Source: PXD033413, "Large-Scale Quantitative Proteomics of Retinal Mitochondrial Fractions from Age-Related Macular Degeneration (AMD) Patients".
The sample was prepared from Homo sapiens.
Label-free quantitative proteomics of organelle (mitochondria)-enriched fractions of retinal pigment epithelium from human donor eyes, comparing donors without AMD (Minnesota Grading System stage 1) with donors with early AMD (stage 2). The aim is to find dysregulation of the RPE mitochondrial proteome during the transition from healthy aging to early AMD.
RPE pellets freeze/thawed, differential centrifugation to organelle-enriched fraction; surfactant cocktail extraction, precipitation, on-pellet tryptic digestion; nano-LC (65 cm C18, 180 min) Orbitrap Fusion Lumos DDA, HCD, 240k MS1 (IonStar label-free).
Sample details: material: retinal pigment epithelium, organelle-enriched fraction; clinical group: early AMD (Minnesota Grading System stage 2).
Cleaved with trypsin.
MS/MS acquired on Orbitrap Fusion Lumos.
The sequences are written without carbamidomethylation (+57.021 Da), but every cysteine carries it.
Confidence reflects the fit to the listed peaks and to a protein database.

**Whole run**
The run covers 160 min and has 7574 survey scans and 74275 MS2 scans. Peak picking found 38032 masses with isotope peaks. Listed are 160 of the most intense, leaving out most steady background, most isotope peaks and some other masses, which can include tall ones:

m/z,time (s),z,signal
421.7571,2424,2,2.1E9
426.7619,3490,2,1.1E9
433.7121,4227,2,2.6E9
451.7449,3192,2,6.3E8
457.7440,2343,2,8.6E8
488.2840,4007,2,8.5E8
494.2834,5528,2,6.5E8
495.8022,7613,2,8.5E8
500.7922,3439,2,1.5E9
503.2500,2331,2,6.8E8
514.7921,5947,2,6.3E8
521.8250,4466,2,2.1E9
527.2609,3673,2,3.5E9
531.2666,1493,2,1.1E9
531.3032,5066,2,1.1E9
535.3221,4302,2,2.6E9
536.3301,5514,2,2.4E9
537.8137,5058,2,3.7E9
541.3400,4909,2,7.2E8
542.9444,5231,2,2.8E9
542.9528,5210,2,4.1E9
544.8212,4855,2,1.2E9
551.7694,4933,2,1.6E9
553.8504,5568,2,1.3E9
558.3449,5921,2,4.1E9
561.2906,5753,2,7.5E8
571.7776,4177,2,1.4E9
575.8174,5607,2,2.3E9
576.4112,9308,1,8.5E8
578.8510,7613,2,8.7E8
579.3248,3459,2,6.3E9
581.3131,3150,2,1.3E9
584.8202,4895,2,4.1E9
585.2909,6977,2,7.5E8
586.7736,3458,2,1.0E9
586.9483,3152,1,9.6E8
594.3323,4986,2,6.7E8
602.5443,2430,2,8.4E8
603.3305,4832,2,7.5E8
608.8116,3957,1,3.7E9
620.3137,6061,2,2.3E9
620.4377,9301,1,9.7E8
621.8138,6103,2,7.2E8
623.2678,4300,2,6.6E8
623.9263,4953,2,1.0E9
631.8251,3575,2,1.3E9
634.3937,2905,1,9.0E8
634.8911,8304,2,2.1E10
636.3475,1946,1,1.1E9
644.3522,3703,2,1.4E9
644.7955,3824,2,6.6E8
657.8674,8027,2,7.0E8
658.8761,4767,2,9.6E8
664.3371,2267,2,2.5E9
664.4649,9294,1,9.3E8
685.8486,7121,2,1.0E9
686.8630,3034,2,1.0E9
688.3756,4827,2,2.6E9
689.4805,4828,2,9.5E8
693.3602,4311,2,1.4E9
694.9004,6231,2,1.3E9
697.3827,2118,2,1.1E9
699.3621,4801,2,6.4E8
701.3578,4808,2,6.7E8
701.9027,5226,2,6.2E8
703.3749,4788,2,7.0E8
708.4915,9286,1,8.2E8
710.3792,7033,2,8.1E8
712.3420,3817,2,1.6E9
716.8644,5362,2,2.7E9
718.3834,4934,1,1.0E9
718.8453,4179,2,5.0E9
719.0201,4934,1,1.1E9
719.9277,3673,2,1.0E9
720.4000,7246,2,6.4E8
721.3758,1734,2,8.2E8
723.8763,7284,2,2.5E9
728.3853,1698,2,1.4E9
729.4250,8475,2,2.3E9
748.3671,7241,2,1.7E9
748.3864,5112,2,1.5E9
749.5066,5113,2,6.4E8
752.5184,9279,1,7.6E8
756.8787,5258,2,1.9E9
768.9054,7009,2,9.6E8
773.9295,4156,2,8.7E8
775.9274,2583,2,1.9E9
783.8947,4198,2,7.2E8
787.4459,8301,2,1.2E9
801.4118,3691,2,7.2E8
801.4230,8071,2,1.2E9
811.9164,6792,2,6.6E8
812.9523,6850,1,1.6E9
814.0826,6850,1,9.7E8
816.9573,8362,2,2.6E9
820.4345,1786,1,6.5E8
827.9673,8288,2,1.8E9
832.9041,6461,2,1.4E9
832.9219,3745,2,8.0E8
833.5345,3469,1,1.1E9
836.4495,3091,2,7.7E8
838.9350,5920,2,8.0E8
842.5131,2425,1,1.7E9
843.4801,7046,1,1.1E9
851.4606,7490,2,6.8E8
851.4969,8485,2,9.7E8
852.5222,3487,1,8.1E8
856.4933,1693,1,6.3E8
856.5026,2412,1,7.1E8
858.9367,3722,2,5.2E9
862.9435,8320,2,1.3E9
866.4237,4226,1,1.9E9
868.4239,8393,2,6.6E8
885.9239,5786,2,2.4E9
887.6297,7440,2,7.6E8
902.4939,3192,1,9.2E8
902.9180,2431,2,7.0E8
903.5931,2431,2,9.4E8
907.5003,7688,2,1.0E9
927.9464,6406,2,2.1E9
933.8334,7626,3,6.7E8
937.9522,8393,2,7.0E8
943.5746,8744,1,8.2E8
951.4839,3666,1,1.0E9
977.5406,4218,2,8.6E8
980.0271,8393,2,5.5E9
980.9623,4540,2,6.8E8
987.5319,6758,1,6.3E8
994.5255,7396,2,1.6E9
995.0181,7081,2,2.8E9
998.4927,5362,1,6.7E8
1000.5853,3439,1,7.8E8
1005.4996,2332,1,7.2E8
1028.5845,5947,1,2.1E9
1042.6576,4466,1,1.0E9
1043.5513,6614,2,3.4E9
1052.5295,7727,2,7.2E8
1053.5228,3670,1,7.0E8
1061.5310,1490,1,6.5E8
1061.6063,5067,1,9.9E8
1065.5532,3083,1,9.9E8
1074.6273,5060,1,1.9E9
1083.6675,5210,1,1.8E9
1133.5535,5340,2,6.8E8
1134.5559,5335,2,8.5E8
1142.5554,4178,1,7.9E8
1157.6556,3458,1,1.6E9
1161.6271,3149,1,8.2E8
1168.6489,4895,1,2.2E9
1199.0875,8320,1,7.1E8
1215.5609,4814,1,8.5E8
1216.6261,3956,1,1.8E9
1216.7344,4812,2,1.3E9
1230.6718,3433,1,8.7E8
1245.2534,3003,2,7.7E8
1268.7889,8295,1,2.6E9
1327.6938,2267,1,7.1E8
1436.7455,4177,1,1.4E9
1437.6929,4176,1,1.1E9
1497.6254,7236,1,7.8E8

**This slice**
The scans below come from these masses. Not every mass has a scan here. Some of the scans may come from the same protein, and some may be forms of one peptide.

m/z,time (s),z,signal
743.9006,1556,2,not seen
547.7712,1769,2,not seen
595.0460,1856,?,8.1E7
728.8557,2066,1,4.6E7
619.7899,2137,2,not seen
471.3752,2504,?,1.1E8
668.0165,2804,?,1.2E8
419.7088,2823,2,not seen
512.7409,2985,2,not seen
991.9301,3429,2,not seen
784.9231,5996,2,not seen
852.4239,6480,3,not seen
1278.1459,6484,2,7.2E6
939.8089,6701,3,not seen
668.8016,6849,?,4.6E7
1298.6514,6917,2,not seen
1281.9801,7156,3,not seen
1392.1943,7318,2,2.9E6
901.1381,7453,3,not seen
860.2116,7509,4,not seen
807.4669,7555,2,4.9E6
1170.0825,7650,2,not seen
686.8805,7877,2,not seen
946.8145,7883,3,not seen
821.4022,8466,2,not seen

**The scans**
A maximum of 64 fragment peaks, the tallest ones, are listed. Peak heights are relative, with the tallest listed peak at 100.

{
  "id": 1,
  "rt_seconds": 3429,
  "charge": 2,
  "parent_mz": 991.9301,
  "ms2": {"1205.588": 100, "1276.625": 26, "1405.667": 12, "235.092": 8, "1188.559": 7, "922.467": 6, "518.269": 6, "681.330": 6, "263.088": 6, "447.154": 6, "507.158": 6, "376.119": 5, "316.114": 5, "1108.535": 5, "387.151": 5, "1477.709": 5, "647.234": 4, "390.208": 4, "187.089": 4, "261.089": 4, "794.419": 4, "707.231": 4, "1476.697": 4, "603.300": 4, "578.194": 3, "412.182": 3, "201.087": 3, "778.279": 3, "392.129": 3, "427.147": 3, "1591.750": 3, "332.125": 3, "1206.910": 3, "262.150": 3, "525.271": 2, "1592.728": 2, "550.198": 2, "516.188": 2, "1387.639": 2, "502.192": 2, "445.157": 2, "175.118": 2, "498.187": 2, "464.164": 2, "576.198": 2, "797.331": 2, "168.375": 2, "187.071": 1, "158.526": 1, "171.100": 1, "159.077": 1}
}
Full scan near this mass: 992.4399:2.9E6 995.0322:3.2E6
Peptide candidates:
1. MMEDAEAPGEQLYQQSR | secure, 99%
Source protein: UPF0449 protein C19orf25 (C19orf25, Q9UFG5)
Peaks accounted for: 159.077 internal DA-CO | 175.118 y1 | 187.071 internal DA | 201.087 internal AE | 235.092 a2 | 261.089 internal ME | 262.150 y2 | 263.088 b2 | 316.114 internal EDA | 376.119 internal MED | 387.151 internal DAEA | 390.208 y3 | 392.129 b3 | 412.182 internal PGEQ | 445.157 internal EDAE | 447.154 internal MEDA | 507.158 b4 | 518.269 y4 | 550.198 a5 | 578.194 b5 | 603.300 y10 2+ | 681.330 y5 | 707.231 b6 | 778.279 b7 | 794.419 y6 | 922.467 y7 | 1108.535 y9 | 1188.559 y10-NH3 | 1205.588 y10 | 1276.625 y11 | 1405.667 y12 | 1476.697 y13 | 1477.709 y13 13C

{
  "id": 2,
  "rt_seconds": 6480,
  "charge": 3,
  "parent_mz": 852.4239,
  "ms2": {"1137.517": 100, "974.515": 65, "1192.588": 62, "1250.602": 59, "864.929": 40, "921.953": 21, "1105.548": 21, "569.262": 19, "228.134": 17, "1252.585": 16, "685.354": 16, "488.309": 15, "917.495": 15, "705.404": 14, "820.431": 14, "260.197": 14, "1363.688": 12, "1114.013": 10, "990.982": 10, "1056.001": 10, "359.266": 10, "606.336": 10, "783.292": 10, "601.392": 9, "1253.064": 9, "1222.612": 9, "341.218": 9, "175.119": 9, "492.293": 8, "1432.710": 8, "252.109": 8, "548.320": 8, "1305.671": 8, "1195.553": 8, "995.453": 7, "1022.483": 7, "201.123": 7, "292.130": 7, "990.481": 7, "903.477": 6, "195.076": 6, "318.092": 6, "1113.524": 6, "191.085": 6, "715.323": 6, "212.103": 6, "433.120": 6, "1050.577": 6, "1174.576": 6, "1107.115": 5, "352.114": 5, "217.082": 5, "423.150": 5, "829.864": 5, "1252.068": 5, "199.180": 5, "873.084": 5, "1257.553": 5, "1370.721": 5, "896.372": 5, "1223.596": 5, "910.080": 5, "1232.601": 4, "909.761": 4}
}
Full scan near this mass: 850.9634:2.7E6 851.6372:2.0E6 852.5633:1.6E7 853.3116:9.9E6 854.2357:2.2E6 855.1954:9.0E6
Peptide candidates:
1. AAIVHNVDSDDLISMGSNDIEVLK | secure, 99%
Source protein: E3 ubiquitin-protein ligase RNF13 (RNF13, O43567)
Peaks accounted for: 201.123 internal IS | 252.109 internal HN | 260.197 y2 | 318.092 internal DSD | 359.266 y3 | 433.120 internal DSDD | 488.309 y4 | 492.293 b5 | 569.262 b11 2+ | 601.392 y5 | 606.336 b6 | 705.404 b7 | 820.431 b8 | 917.495 y8 | 974.515 y9 | 1022.483 b10 | 1105.548 y10 | 1137.517 b11 | 1174.576 y11-H2O | 1192.588 y11 | 1222.612 a12 | 1232.601 b12-H2O | 1250.602 b12 | 1305.671 y12 | 1363.688 b13 | 1432.710 b14-H2O

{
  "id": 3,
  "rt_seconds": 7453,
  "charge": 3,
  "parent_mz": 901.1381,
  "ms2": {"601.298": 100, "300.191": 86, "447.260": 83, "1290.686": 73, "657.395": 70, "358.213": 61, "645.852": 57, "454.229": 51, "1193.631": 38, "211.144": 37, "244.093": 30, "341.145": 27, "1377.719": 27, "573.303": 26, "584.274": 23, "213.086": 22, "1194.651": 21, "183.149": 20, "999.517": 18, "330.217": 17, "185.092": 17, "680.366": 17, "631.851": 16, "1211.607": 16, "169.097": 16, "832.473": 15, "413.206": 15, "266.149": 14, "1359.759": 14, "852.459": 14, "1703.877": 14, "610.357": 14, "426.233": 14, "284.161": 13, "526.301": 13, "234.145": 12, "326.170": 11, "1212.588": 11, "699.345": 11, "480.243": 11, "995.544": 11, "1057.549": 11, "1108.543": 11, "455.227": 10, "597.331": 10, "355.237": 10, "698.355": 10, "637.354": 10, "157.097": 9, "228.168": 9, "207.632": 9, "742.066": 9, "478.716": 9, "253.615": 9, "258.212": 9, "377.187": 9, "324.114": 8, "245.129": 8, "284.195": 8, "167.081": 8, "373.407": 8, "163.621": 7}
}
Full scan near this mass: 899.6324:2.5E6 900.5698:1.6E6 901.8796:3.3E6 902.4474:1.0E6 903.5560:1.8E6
Peptide candidates:
1. PSVVNLGQGFPDISPPTYVKEELSK | secure, 99%
Source protein: Kynurenine--oxoglutarate transaminase 3 (KYAT3, Q6YP21)
Peaks accounted for: 157.097 a2 | 167.081 b2-H2O | 185.092 b2 | 234.145 y2 | 266.149 b3-H2O | 284.161 b3 | 326.170 internal PDI | 413.206 internal PDIS | 480.243 b5-NH3 | 597.331 y10 2+ | 610.357 b6 | 645.852 y11 2+ | 680.366 y12-H2O 2+ | 832.473 y7 | 852.459 b9 | 995.544 y8 | 999.517 b10 | 1193.631 y10 | 1211.607 b12 | 1290.686 y11 | 1377.719 y12

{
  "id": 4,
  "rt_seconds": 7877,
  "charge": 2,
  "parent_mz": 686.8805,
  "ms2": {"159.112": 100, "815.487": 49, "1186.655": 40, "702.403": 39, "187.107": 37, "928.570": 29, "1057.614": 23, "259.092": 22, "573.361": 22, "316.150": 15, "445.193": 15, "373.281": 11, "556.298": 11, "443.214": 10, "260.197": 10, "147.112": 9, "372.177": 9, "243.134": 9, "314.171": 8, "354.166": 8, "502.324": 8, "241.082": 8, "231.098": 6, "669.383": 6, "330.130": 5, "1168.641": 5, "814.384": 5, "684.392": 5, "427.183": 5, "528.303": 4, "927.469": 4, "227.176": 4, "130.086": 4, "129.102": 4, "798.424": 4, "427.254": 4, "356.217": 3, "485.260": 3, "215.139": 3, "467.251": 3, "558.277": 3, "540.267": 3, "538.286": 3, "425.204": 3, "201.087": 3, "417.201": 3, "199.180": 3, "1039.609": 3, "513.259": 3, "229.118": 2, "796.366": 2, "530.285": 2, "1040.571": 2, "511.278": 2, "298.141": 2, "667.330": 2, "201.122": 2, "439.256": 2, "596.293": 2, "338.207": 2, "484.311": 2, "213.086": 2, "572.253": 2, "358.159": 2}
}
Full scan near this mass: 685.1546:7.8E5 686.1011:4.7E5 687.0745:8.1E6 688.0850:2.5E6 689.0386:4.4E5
Peptide candidates:
1. SVEELLEAELLK | secure, 99%
Source protein: Kinectin (KTN1, Q86UP2)
Peaks accounted for: 129.102 y1-H2O | 130.086 y1-NH3 | 147.112 y1 | 159.112 a2 | 187.107 b2 | 199.180 internal LL-CO | 201.087 internal EA | 201.122 internal VE-CO | 215.139 internal EL-CO | 227.176 internal LL | 229.118 internal VE | 231.098 internal EE-CO | 241.082 internal EE-H2O | 243.134 internal EL | 259.092 internal EE | 260.197 y2 | 298.141 b3-H2O | 314.171 internal LEA | 316.150 b3 | 330.130 internal EAE | 338.207 internal ELL-H2O | 354.166 internal EEL-H2O | 356.217 internal ELL | 358.159 internal VEE | 372.177 internal EEL | 373.281 y3 | 417.201 a4 | 427.183 b4-H2O | 427.254 internal LLEA | 443.214 internal LEAE | 445.193 b4 | 484.311 y4-H2O | 485.260 internal EELL | 502.324 y4 | 530.285 a5 | 540.267 b5-H2O | 558.277 b5 | 573.361 y5 | 684.392 y6-H2O | 702.403 y6 | 815.487 y7 | 928.570 y8 | 1039.609 y9-H2O | 1057.614 y9 | 1168.641 y10-H2O | 1186.655 y10

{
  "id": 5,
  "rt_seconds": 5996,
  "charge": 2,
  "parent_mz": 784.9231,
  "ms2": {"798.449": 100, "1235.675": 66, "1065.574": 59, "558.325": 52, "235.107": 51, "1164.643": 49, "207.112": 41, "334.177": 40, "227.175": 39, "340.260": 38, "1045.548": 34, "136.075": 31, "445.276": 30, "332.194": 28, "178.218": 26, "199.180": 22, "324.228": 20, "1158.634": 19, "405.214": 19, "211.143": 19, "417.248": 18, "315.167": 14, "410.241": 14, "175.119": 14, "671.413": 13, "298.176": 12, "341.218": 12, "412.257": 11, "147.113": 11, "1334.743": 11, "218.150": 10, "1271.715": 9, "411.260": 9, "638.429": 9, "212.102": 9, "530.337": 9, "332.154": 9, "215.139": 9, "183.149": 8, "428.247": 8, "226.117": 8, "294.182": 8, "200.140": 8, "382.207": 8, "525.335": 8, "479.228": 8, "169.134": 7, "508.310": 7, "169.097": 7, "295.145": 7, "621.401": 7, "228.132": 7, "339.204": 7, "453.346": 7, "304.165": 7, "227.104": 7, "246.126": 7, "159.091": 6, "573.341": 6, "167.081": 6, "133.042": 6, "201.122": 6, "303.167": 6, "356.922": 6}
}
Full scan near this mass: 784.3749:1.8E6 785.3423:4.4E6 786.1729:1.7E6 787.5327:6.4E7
Peptide candidates:
1. AYVAVD[Dehydrated]GIPQGVLER | probable, 85%
Source protein: Beta-galactosidase (GLB1, P16278)
Peaks accounted for: 136.075 Y immonium | 175.119 y1 | 183.149 internal IP-CO | 207.112 a2 | 211.143 internal IP | 226.117 internal PQ | 235.107 b2 | 304.165 y2 | 334.177 b3 | 339.204 internal IPQ | 382.207 internal PQGV | 405.214 b4 | 417.248 y3 | 573.341 y5 | 798.449 y7 | 1065.574 y10 | 1164.643 y11 | 1235.675 y12 | 1334.743 y13

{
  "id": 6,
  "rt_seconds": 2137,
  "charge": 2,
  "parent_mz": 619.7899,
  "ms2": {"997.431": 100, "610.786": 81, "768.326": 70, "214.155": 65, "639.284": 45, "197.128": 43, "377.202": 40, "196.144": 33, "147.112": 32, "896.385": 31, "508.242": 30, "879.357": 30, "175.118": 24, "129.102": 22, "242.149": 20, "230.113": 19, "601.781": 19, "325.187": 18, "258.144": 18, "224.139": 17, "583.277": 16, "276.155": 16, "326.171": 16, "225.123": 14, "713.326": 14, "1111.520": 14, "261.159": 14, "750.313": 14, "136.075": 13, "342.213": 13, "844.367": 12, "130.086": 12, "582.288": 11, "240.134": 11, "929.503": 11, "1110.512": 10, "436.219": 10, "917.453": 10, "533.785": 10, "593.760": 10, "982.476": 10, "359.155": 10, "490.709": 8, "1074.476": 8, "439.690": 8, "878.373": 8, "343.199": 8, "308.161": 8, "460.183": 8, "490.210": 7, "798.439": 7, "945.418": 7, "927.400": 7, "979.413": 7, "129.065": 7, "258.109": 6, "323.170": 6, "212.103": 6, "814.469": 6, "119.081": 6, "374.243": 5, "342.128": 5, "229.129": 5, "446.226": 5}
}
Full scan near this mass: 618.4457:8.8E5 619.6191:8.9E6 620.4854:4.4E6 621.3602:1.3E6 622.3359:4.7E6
Peptide candidates:
1. QLTQEMMTEK | secure, 99%
Source protein: Kinectin (KTN1, Q86UP2)
Peaks accounted for: 129.102 y1-H2O | 130.086 y1-NH3 | 147.112 y1 | 212.103 internal TQ-H2O | 214.155 a2 | 224.139 b2-H2O | 225.123 b2-NH3 | 230.113 internal TQ | 242.149 b2 | 258.109 internal QE | 258.144 y2-H2O | 276.155 y2 | 325.187 b3-H2O | 326.171 b3-NH3 | 343.199 b3 | 359.155 internal TQE | 377.202 y3 | 439.690 y7-H2O 2+ | 490.210 y8-H2O 2+ | 490.709 y8-NH3 2+ | 508.242 y4 | 582.288 b5-H2O | 583.277 b5-NH3 | 610.786 p-H2O 2+ | 639.284 y5 | 713.326 b6-H2O | 750.313 y6-H2O | 768.326 y6 | 844.367 b7-H2O | 878.373 y7-H2O | 879.357 y7-NH3 | 896.385 y7 | 945.418 b8-H2O | 979.413 y8-H2O | 997.431 y8 | 1110.512 y9 | 1111.520 y9 13C

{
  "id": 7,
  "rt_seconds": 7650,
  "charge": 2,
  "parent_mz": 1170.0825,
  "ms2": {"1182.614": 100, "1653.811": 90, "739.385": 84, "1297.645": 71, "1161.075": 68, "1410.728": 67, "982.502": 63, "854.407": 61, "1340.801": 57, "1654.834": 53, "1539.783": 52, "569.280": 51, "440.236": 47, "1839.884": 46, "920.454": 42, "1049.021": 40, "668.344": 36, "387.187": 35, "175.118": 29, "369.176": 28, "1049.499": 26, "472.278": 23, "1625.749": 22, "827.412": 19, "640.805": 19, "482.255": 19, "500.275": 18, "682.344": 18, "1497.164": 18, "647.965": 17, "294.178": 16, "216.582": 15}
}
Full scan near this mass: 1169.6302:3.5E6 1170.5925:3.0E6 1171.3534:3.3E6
Peptide candidates:
1. EISGLWNELDSLKDAVEHQR | secure, 99%
Source protein: Kinectin (KTN1, Q86UP2)
Peaks accounted for: 175.118 y1 | 369.176 b4-H2O | 387.187 b4 | 440.236 y3 | 472.278 a5 | 482.255 b5-H2O | 500.275 b5 | 569.280 y4 | 640.805 y11-NH3 2+ | 668.344 y5 | 739.385 y6 | 827.412 y14 2+ | 854.407 y7 | 920.454 y15 2+ | 982.502 y8 | 1049.021 y18 2+ | 1161.075 p-H2O 2+ | 1182.614 y10 | 1297.645 y11 | 1410.728 y12 | 1539.783 y13 | 1653.811 y14 | 1839.884 y15

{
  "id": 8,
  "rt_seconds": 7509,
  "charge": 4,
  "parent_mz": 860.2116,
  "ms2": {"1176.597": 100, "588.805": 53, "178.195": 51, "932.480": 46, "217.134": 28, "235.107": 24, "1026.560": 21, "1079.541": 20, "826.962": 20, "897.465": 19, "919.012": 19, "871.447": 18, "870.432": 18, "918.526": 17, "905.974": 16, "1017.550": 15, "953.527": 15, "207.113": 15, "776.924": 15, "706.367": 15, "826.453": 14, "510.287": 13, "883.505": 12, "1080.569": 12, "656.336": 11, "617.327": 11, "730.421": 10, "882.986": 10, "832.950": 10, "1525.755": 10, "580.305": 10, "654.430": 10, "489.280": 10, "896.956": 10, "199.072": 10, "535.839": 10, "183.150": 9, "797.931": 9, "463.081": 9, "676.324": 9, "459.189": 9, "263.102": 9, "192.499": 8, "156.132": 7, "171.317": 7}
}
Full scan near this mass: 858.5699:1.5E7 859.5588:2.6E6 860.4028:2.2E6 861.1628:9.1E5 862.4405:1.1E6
Peptide candidates:
1. KLPPLPS[Formyl]LTSQPHQVLASEPIPFSDLQQVSR | outside chance, 15%
2. KLPPLPSLTS[Formyl]QPHQVLASEPIPFSDLQQVSR | outside chance, 15%
3. KLPPLPSLT[Formyl]SQPHQVLASEPIPFSDLQQVSR | outside chance, 5%
Source protein: Ragulator complex protein LAMTOR1 (LAMTOR1, Q6IAA8), if the peptide is right
Peaks accounted for, assuming the first: 207.113 internal FS-CO | 235.107 internal FS | 489.280 y4 | 588.805 y10 2+ | 617.327 y5 | 730.421 y6 | 776.924 b14 2+ | 826.453 b15 2+ | 826.962 b15 2+ 13C | 918.526 b17 2+ | 932.480 y8 | 953.527 b18-NH3 2+ | 1017.550 b19-H2O 2+ | 1026.560 b19 2+ | 1079.541 y9 | 1176.597 y10

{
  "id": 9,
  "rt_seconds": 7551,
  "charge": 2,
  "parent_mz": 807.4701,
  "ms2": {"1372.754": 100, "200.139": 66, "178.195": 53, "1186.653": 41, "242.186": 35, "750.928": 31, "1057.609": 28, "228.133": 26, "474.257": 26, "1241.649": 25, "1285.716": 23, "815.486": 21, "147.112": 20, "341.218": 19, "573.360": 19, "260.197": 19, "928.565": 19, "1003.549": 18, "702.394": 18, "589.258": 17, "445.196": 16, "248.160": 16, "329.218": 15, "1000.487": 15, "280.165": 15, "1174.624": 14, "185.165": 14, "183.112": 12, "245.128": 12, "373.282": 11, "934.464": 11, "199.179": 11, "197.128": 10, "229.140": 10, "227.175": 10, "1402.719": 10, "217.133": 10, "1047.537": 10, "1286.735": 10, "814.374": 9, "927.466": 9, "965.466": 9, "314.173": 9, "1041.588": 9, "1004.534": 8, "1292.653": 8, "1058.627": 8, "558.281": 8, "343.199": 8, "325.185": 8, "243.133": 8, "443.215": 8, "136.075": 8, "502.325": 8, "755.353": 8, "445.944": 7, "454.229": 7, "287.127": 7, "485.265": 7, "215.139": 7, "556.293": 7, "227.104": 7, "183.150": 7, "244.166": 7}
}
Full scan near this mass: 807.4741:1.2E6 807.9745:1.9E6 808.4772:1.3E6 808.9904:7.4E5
Against scan 4, the neutral mass is about 241.18 Da heavier. Shared peaks include that scan's y3, y4, y5, y6, y7, y8, y9 and y10.
Peptide candidates:
1. IKSVEELLEAELLK | secure, 99%
Source protein: Kinectin (KTN1, Q86UP2)
Peaks accounted for: 147.112 y1 | 199.179 internal LL-CO | 215.139 internal EL-CO | 227.175 internal LL | 242.186 b2 | 243.133 internal EL | 260.197 y2 | 314.173 internal LEA | 329.218 b3 | 373.282 y3 | 443.215 internal LEAE | 445.196 internal SVEE | 502.325 y4 | 573.360 y5 | 702.394 y6 | 750.928 y13 2+ | 815.486 y7 | 928.565 y8 | 1041.588 b9 | 1057.609 y9 | 1186.653 y10 | 1241.649 b11 | 1285.716 y11 | 1372.754 y12

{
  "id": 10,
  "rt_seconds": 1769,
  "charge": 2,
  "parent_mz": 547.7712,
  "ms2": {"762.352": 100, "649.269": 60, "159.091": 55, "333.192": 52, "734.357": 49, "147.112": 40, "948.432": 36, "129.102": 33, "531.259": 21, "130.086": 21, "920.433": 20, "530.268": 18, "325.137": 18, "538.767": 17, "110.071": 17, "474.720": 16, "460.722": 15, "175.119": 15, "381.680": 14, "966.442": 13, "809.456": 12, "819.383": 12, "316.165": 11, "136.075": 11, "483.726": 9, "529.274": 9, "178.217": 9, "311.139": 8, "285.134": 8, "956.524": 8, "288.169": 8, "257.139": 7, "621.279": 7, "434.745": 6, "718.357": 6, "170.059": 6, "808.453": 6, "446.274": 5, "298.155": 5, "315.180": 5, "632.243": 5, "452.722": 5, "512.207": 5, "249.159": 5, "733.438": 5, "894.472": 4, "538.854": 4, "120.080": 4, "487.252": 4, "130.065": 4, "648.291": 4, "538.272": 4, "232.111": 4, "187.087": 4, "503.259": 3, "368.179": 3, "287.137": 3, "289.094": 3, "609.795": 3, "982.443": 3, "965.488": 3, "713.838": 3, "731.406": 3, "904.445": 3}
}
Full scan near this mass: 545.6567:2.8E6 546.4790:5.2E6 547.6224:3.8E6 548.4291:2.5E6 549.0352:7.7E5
Peptide candidates:
1. [Gln->pyro-Glu]-QDREHLWK | secure, 99%
Source protein: NADPH--cytochrome P450 reductase (POR, P16435)
Peaks accounted for: 110.071 H immonium | 129.102 y1-H2O | 130.086 y1-NH3 | 147.112 y1 | 159.091 W immonium | 315.180 y2-H2O | 316.165 y2-NH3 | 325.137 b5 2+ | 333.192 y2 | 381.680 b6 2+ | 434.745 y6 2+ | 446.274 y3 | 474.720 b7 2+ | 512.207 b4 | 538.767 p-H2O 2+ | 632.243 b5-NH3 | 649.269 b5 | 734.357 a6 | 762.352 b6 | 920.433 a7 | 948.432 b7 | 965.488 y7-H2O

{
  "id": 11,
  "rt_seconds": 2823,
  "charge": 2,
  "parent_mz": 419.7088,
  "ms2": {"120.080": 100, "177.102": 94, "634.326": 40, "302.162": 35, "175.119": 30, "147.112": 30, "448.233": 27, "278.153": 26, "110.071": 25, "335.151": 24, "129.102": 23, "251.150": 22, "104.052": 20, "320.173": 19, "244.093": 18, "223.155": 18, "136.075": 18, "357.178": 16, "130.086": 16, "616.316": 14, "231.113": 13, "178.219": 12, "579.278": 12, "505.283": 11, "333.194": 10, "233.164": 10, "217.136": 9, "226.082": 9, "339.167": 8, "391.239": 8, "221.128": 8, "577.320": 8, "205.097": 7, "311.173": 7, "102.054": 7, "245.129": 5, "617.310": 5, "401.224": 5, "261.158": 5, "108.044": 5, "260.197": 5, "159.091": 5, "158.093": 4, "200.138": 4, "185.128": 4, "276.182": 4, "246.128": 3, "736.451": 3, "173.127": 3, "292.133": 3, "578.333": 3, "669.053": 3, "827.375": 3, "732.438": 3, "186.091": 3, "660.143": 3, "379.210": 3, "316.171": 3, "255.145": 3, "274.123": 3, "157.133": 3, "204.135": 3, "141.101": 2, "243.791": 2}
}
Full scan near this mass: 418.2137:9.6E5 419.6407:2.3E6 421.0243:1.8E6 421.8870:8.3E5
Peptide candidates:
1. GFENIMK | secure, 99%
Source protein: Transmembrane protein 214 (TMEM214, Q6NUQ4)
Peaks accounted for: 102.054 E immonium | 104.052 M immonium | 120.080 F immonium | 129.102 y1-H2O | 130.086 y1-NH3 | 147.112 y1 | 177.102 a2 | 205.097 b2 | 226.082 internal EN-H2O | 244.093 internal EN | 278.153 y2 | 339.167 internal ENI-H2O | 357.178 internal ENI | 391.239 y3 | 505.283 y4 | 616.316 y5-H2O | 634.326 y5

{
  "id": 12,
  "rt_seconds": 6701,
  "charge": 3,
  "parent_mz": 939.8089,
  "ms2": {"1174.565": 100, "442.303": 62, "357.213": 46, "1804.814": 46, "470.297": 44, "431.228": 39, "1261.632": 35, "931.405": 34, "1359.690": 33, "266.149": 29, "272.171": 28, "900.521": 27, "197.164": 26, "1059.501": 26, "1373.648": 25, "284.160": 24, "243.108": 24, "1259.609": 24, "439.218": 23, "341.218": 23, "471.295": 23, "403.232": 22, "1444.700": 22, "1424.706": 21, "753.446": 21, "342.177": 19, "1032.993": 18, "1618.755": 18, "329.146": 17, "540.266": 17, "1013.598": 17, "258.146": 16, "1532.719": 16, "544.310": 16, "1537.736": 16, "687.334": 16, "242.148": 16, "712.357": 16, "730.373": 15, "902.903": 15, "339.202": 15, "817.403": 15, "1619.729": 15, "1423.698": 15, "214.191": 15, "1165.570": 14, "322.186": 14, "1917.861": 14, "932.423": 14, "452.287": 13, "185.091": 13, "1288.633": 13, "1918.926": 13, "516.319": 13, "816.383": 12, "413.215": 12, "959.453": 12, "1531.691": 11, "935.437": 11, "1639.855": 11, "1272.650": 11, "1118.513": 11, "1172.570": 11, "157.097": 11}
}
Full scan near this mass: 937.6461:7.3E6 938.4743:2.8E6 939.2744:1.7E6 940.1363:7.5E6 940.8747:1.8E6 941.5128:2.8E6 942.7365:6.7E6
Peptide candidates:
1. KIDIPSVFIGESSANSLKDEFTYEK | secure, 99%
Source protein: E3 ubiquitin-protein ligase RNF13 (RNF13, O43567)
Peaks accounted for: 157.097 internal PS-CO | 185.091 internal PS | 214.191 a2 | 258.146 y2-H2O | 266.149 internal PSV-H2O | 284.160 internal PSV | 339.202 b3-H2O | 357.213 b3 | 431.228 internal PSVF | 439.218 y3 | 442.303 a4 | 452.287 b4-H2O | 470.297 b4 | 540.266 y4 | 544.310 internal PSVFI | 687.334 y5 | 753.446 b7 | 816.383 y6 | 900.521 b8 | 902.903 y16 2+ | 931.405 y7 | 959.453 y17 2+ | 1013.598 b9 | 1032.993 y18 2+ | 1059.501 y8 | 1165.570 y21-H2O 2+ | 1172.570 y9 | 1174.565 y21 2+ | 1259.609 y10 | 1288.633 y23 2+ | 1373.648 y11 | 1444.700 y12 | 1618.755 y14 | 1804.814 y16

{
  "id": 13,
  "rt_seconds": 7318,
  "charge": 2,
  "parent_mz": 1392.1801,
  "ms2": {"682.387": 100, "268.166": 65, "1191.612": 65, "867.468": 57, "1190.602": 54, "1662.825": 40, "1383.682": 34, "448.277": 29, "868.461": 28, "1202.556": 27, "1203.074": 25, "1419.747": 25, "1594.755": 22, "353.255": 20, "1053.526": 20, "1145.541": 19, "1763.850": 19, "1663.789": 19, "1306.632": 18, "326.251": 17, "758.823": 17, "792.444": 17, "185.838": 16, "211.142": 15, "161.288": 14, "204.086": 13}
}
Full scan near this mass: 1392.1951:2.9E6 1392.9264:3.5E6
Peptide candidates:
1. GPLINSEFYTGWLDHWGQPHSTIK | uncertain, 60%
Source protein: Beta-galactosidase (GLB1, P16278), if the peptide is right
Peaks accounted for: 211.142 internal PL | 268.166 b3 | 448.277 y4 | 682.387 y6 | 792.444 y7-H2O | 867.468 y8 | 1190.602 y10 | 1191.612 y10 13C | 1306.632 y22-NH3 2+

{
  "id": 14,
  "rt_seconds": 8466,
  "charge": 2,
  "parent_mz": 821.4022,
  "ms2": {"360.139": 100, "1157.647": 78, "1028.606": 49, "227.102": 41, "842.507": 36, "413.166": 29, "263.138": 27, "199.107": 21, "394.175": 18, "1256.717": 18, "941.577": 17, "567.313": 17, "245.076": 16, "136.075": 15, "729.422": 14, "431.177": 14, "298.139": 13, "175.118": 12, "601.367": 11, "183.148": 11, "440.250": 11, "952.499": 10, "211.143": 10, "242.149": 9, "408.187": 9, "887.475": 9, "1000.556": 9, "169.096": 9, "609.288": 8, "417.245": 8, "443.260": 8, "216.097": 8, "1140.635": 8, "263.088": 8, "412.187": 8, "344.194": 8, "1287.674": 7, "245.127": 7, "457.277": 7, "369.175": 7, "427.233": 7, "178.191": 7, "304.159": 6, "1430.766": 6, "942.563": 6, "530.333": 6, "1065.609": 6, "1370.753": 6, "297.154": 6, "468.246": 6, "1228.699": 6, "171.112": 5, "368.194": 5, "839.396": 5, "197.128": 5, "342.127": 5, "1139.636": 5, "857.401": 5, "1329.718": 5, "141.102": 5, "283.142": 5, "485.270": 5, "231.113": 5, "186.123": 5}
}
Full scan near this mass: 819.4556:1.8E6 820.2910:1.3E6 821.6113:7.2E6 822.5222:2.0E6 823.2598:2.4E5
Peptide candidates:
1. GAPAEDPVFTILAPED | probable, 85%
Source protein: UPF0449 protein C19orf25 (C19orf25, Q9UFG5)
Peaks accounted for: 245.076 y2-H2O | 263.088 y2 | 297.154 b4 | 298.139 internal PAE | 342.127 y3-H2O | 344.194 internal PVF | 360.139 y3 | 369.175 internal APAE | 408.187 b5-H2O | 413.166 y4-H2O | 431.177 y4 | 609.288 internal PAEDPV

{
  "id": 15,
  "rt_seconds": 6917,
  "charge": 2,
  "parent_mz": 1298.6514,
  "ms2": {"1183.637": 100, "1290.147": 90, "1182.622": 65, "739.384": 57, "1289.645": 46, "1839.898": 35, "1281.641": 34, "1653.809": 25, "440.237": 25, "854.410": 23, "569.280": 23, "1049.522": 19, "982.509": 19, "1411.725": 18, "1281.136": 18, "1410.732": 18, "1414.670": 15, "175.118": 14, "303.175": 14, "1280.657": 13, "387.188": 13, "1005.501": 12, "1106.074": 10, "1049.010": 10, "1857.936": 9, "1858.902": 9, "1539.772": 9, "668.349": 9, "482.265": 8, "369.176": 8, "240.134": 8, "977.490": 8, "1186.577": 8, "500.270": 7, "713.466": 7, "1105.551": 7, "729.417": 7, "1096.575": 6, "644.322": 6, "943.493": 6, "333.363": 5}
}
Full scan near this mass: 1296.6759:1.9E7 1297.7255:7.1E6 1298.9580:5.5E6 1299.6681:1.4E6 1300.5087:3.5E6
Relative to scan 7, the neutral mass is about 257.14 Da heavier. Recurring here: that scan's y7, y8, y10, y12, y13, y14, y15 and y18 2+. Shifted by that mass: that scan's b4 to 644.322 (b6 here).
Peptide candidates:
1. EKEISGLWNELDSLKDAVEHQR | secure, 99%
Source protein: Kinectin (KTN1, Q86UP2)
Peaks accounted for: 175.118 y1 | 240.134 b2-H2O | 303.175 y2 | 369.176 b3-H2O | 387.188 b3 | 440.237 y3 | 482.265 b4-H2O | 500.270 b4 | 569.280 y4 | 644.322 b6 | 668.349 y5 | 739.384 y6 | 854.410 y7 | 943.493 b8 | 982.509 y8 | 1005.501 y17 2+ | 1049.010 y18 2+ | 1096.575 y19-H2O 2+ | 1105.551 y19 2+ | 1182.622 y10 | 1186.577 b10 | 1281.641 b11-H2O | 1289.645 p-H2O 2+ | 1290.147 p-NH3 2+ | 1410.732 y12 | 1411.725 y12 13C | 1414.670 b12 | 1539.772 y13 | 1653.809 y14 | 1839.898 y15 | 1857.936 b16

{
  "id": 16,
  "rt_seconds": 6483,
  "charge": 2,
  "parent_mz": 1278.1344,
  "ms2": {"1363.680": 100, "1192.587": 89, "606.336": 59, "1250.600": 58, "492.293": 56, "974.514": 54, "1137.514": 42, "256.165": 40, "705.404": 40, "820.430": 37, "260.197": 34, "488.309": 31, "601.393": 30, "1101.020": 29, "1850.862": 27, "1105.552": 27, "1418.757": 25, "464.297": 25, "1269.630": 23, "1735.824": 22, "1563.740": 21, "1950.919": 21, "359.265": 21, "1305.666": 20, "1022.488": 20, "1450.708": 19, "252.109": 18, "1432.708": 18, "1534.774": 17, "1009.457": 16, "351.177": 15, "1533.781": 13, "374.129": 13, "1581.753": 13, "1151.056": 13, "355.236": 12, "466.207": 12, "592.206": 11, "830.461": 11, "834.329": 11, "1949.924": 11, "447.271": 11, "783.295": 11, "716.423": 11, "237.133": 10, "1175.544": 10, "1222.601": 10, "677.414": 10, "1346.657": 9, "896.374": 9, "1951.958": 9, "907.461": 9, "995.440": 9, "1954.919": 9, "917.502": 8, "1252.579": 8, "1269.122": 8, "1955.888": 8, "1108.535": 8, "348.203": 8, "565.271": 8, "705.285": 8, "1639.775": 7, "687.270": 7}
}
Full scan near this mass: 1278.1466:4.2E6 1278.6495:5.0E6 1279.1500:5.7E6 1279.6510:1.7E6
Same neutral mass as scan 2, in a different charge state and at about the same time. The peaks in common include that scan's y3, y4, y5, y8, y9, y10, y11 and y12.
Peptide candidates:
1. AAIVHNVDSDDLISMGSNDIEVLK | secure, 99%
Source protein: E3 ubiquitin-protein ligase RNF13 (RNF13, O43567)
Peaks accounted for: 237.133 internal VH | 252.109 internal HN | 256.165 b3 | 260.197 y2 | 351.177 internal VHN | 355.236 b4 | 359.265 y3 | 374.129 internal GSND | 464.297 a5 | 466.207 internal HNVD | 488.309 y4 | 492.293 b5 | 601.393 y5 | 606.336 b6 | 705.404 b7 | 716.423 y6 | 820.430 b8 | 830.461 y7 | 907.461 b9 | 917.502 y8 | 974.514 y9 | 1022.488 b10 | 1101.020 y20 2+ | 1105.552 y10 | 1137.514 b11 | 1192.587 y11 | 1222.601 a12 | 1250.600 b12 | 1269.122 p-H2O 2+ | 1269.630 p-NH3 2+ | 1305.666 y12 | 1346.657 b13-NH3 | 1363.680 b13 | 1418.757 y13 | 1432.708 b14-H2O | 1450.708 b14 | 1533.781 y14 | 1534.774 y14 13C | 1563.740 b15-H2O | 1581.753 b15 | 1735.824 y16 | 1850.862 y17 | 1949.924 y18 | 1950.919 y18 13C

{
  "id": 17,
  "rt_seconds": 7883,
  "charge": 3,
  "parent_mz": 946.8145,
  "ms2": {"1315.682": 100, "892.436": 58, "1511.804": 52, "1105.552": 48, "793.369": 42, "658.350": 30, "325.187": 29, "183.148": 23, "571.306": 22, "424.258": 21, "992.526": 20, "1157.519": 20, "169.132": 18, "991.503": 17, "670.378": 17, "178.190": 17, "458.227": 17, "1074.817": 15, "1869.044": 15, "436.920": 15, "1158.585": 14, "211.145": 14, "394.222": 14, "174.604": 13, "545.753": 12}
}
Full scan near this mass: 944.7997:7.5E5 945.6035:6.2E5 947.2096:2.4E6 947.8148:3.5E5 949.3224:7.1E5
Peptide candidates:
1. LSDALAVEDDQVAPVPLNVVETS[Formyl]SSVR | outside chance, 10%
2. LSDALAVEDDQVAPVPLNVVETSS[Formyl]SVR | outside chance, 10%
3. LSDALAVEDDQVAPVPLNVVETSSS[Formyl]VR | outside chance, 10%
4. LSDALAVEDDQVAPVPLNVVET[Formyl]SSSVR | outside chance, 5%
Source protein: Kinectin (KTN1, Q86UP2), if the peptide is right
Peaks accounted for, assuming the first: 183.148 internal PL-CO | 211.145 internal PL | 325.187 internal PLN | 424.258 internal VPLN | 571.306 b6 | 658.350 y12 2+ | 670.378 b7 | 793.369 y7 | 892.436 y8 | 991.503 y9 | 1105.552 y10 | 1157.519 b11 | 1315.682 y12 | 1511.804 y14

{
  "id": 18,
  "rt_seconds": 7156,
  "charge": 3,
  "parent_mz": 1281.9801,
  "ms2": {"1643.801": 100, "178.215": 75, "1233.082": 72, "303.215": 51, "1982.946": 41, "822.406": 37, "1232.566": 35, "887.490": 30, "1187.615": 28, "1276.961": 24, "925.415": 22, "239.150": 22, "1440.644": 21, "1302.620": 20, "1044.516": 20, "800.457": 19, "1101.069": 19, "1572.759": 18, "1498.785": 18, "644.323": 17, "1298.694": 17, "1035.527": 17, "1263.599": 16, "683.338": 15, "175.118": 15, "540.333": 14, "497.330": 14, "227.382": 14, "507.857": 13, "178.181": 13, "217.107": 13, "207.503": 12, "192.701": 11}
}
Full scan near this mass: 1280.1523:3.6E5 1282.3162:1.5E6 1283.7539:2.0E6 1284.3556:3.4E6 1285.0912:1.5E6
Peptide candidates:
1. QKTENVFVDEPLIHATTYIPLMDNADSSPVVDKR via the M+1 peak | probable, 85%
2. QKTEN[Deamidated]VFVDEPLIHATTYIPLMDNADSSPVVDKR | outside chance, 5%
Source protein: Kinectin (KTN1, Q86UP2)
Peaks accounted for, assuming the first: 175.118 y1 | 239.150 b2-H2O | 303.215 y2 | 644.323 b11 2+ | 683.338 b6-NH3 | 800.457 y7 | 822.406 y15 2+ | 887.490 y8 | 1035.527 b18-NH3 2+ | 1044.516 b9-NH3 | 1187.615 y11 | 1302.620 y12 | 1498.785 y27 2+ | 1643.801 y15

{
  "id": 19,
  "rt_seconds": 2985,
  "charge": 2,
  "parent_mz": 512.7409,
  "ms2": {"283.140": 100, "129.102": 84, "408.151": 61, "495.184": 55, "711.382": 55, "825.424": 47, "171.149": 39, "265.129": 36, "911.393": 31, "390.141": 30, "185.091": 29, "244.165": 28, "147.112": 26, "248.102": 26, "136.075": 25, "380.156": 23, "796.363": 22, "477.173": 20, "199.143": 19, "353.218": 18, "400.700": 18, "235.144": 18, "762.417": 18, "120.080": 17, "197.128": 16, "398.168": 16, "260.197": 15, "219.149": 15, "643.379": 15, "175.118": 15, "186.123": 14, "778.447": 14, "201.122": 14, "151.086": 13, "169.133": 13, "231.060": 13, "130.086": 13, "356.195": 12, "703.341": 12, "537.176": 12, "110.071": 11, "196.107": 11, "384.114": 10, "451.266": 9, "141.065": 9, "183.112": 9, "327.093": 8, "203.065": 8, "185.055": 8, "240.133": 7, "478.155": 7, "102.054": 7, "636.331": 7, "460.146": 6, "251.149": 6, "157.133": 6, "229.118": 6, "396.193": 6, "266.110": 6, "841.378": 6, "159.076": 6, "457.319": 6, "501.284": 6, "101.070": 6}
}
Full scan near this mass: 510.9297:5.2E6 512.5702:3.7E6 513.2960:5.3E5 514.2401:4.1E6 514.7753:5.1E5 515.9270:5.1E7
Peptide candidates:
1. LDCNFDIK | probable, 90%
Source protein: E3 ubiquitin-protein ligase RNF13 (RNF13, O43567)
Peaks accounted for: 120.080 F immonium | 129.102 y1-H2O | 130.086 y1-NH3 | 147.112 y1 | 201.122 a2 | 229.118 b2 | 260.197 y2 | 636.331 y5 | 796.363 y6 | 911.393 y7

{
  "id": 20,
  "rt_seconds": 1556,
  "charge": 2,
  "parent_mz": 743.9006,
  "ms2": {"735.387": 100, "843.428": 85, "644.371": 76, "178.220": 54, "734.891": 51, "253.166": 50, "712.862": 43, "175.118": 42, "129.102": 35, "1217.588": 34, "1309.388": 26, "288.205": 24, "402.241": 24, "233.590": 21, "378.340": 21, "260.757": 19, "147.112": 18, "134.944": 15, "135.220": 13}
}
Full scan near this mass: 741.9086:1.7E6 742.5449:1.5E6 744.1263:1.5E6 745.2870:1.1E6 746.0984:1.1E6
Peptide candidates:
1. LRSENKDIENLR | probable, 90%
Source protein: Kinectin (KTN1, Q86UP2)
Peaks accounted for: 175.118 y1 | 253.166 b2-NH3 | 288.205 y2 | 402.241 y3 | 644.371 y5 | 734.891 p-H2O 2+ | 735.387 p-NH3 2+ | 843.428 b7 | 1217.588 y10

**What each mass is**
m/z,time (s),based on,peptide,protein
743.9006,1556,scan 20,LRSENKDIENLR,KTN1
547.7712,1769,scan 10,[Gln->pyro-Glu]-QDREHLWK,POR
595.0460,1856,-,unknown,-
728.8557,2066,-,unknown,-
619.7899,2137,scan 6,QLTQEMMTEK,KTN1
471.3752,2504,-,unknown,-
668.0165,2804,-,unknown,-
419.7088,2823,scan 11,GFENIMK,TMEM214
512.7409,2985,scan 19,LDCNFDIK,RNF13
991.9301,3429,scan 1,MMEDAEAPGEQLYQQSR,C19orf25
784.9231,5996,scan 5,AYVAVD[Dehydrated]GIPQGVLER,GLB1
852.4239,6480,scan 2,AAIVHNVDSDDLISMGSNDIEVLK,RNF13
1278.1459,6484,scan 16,AAIVHNVDSDDLISMGSNDIEVLK,RNF13
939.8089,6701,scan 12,KIDIPSVFIGESSANSLKDEFTYEK,RNF13
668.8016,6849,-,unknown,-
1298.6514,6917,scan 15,EKEISGLWNELDSLKDAVEHQR,KTN1
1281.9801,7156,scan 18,QKTENVFVDEPLIHATTYIPLMDNADSSPVVDKR via the M+1 peak,KTN1
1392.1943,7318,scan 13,GPLINSEFYTGWLDHWGQPHSTIK (uncertain),"GLB1, if the peptide is right"
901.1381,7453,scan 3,PSVVNLGQGFPDISPPTYVKEELSK,KYAT3
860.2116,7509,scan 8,KLPPLPS[Formyl]LTSQPHQVLASEPIPFSDLQQVSR (only a guess),"LAMTOR1, if the peptide is right"
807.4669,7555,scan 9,IKSVEELLEAELLK,KTN1
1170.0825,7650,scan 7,EISGLWNELDSLKDAVEHQR,KTN1
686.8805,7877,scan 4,SVEELLEAELLK,KTN1
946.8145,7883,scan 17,LSDALAVEDDQVAPVPLNVVETS[Formyl]SSVR (only a guess),"KTN1, if the peptide is right"
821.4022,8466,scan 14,GAPAEDPVFTILAPED,C19orf25

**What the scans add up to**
- Scans 1 and 14: 2 peptides of UPF0449 protein C19orf25 (C19orf25, Q9UFG5). These scans cover residues 29-44 and 51-67 of its 118 residues.
- Scans 2, 12, 16 and 19: 3 peptides of E3 ubiquitin-protein ligase RNF13 (RNF13, O43567). These scans cover residues 100-107 and 118-166 of its 381 residues.
- Scans 4, 6, 7, 9, 15, 18 and 20: 7 peptides of Kinectin (KTN1, Q86UP2). These scans cover residues 216-249, 357-366, 810-823, 1005-1026 and 1192-1203 of its 1357 residues. Scan 17 may belong here too.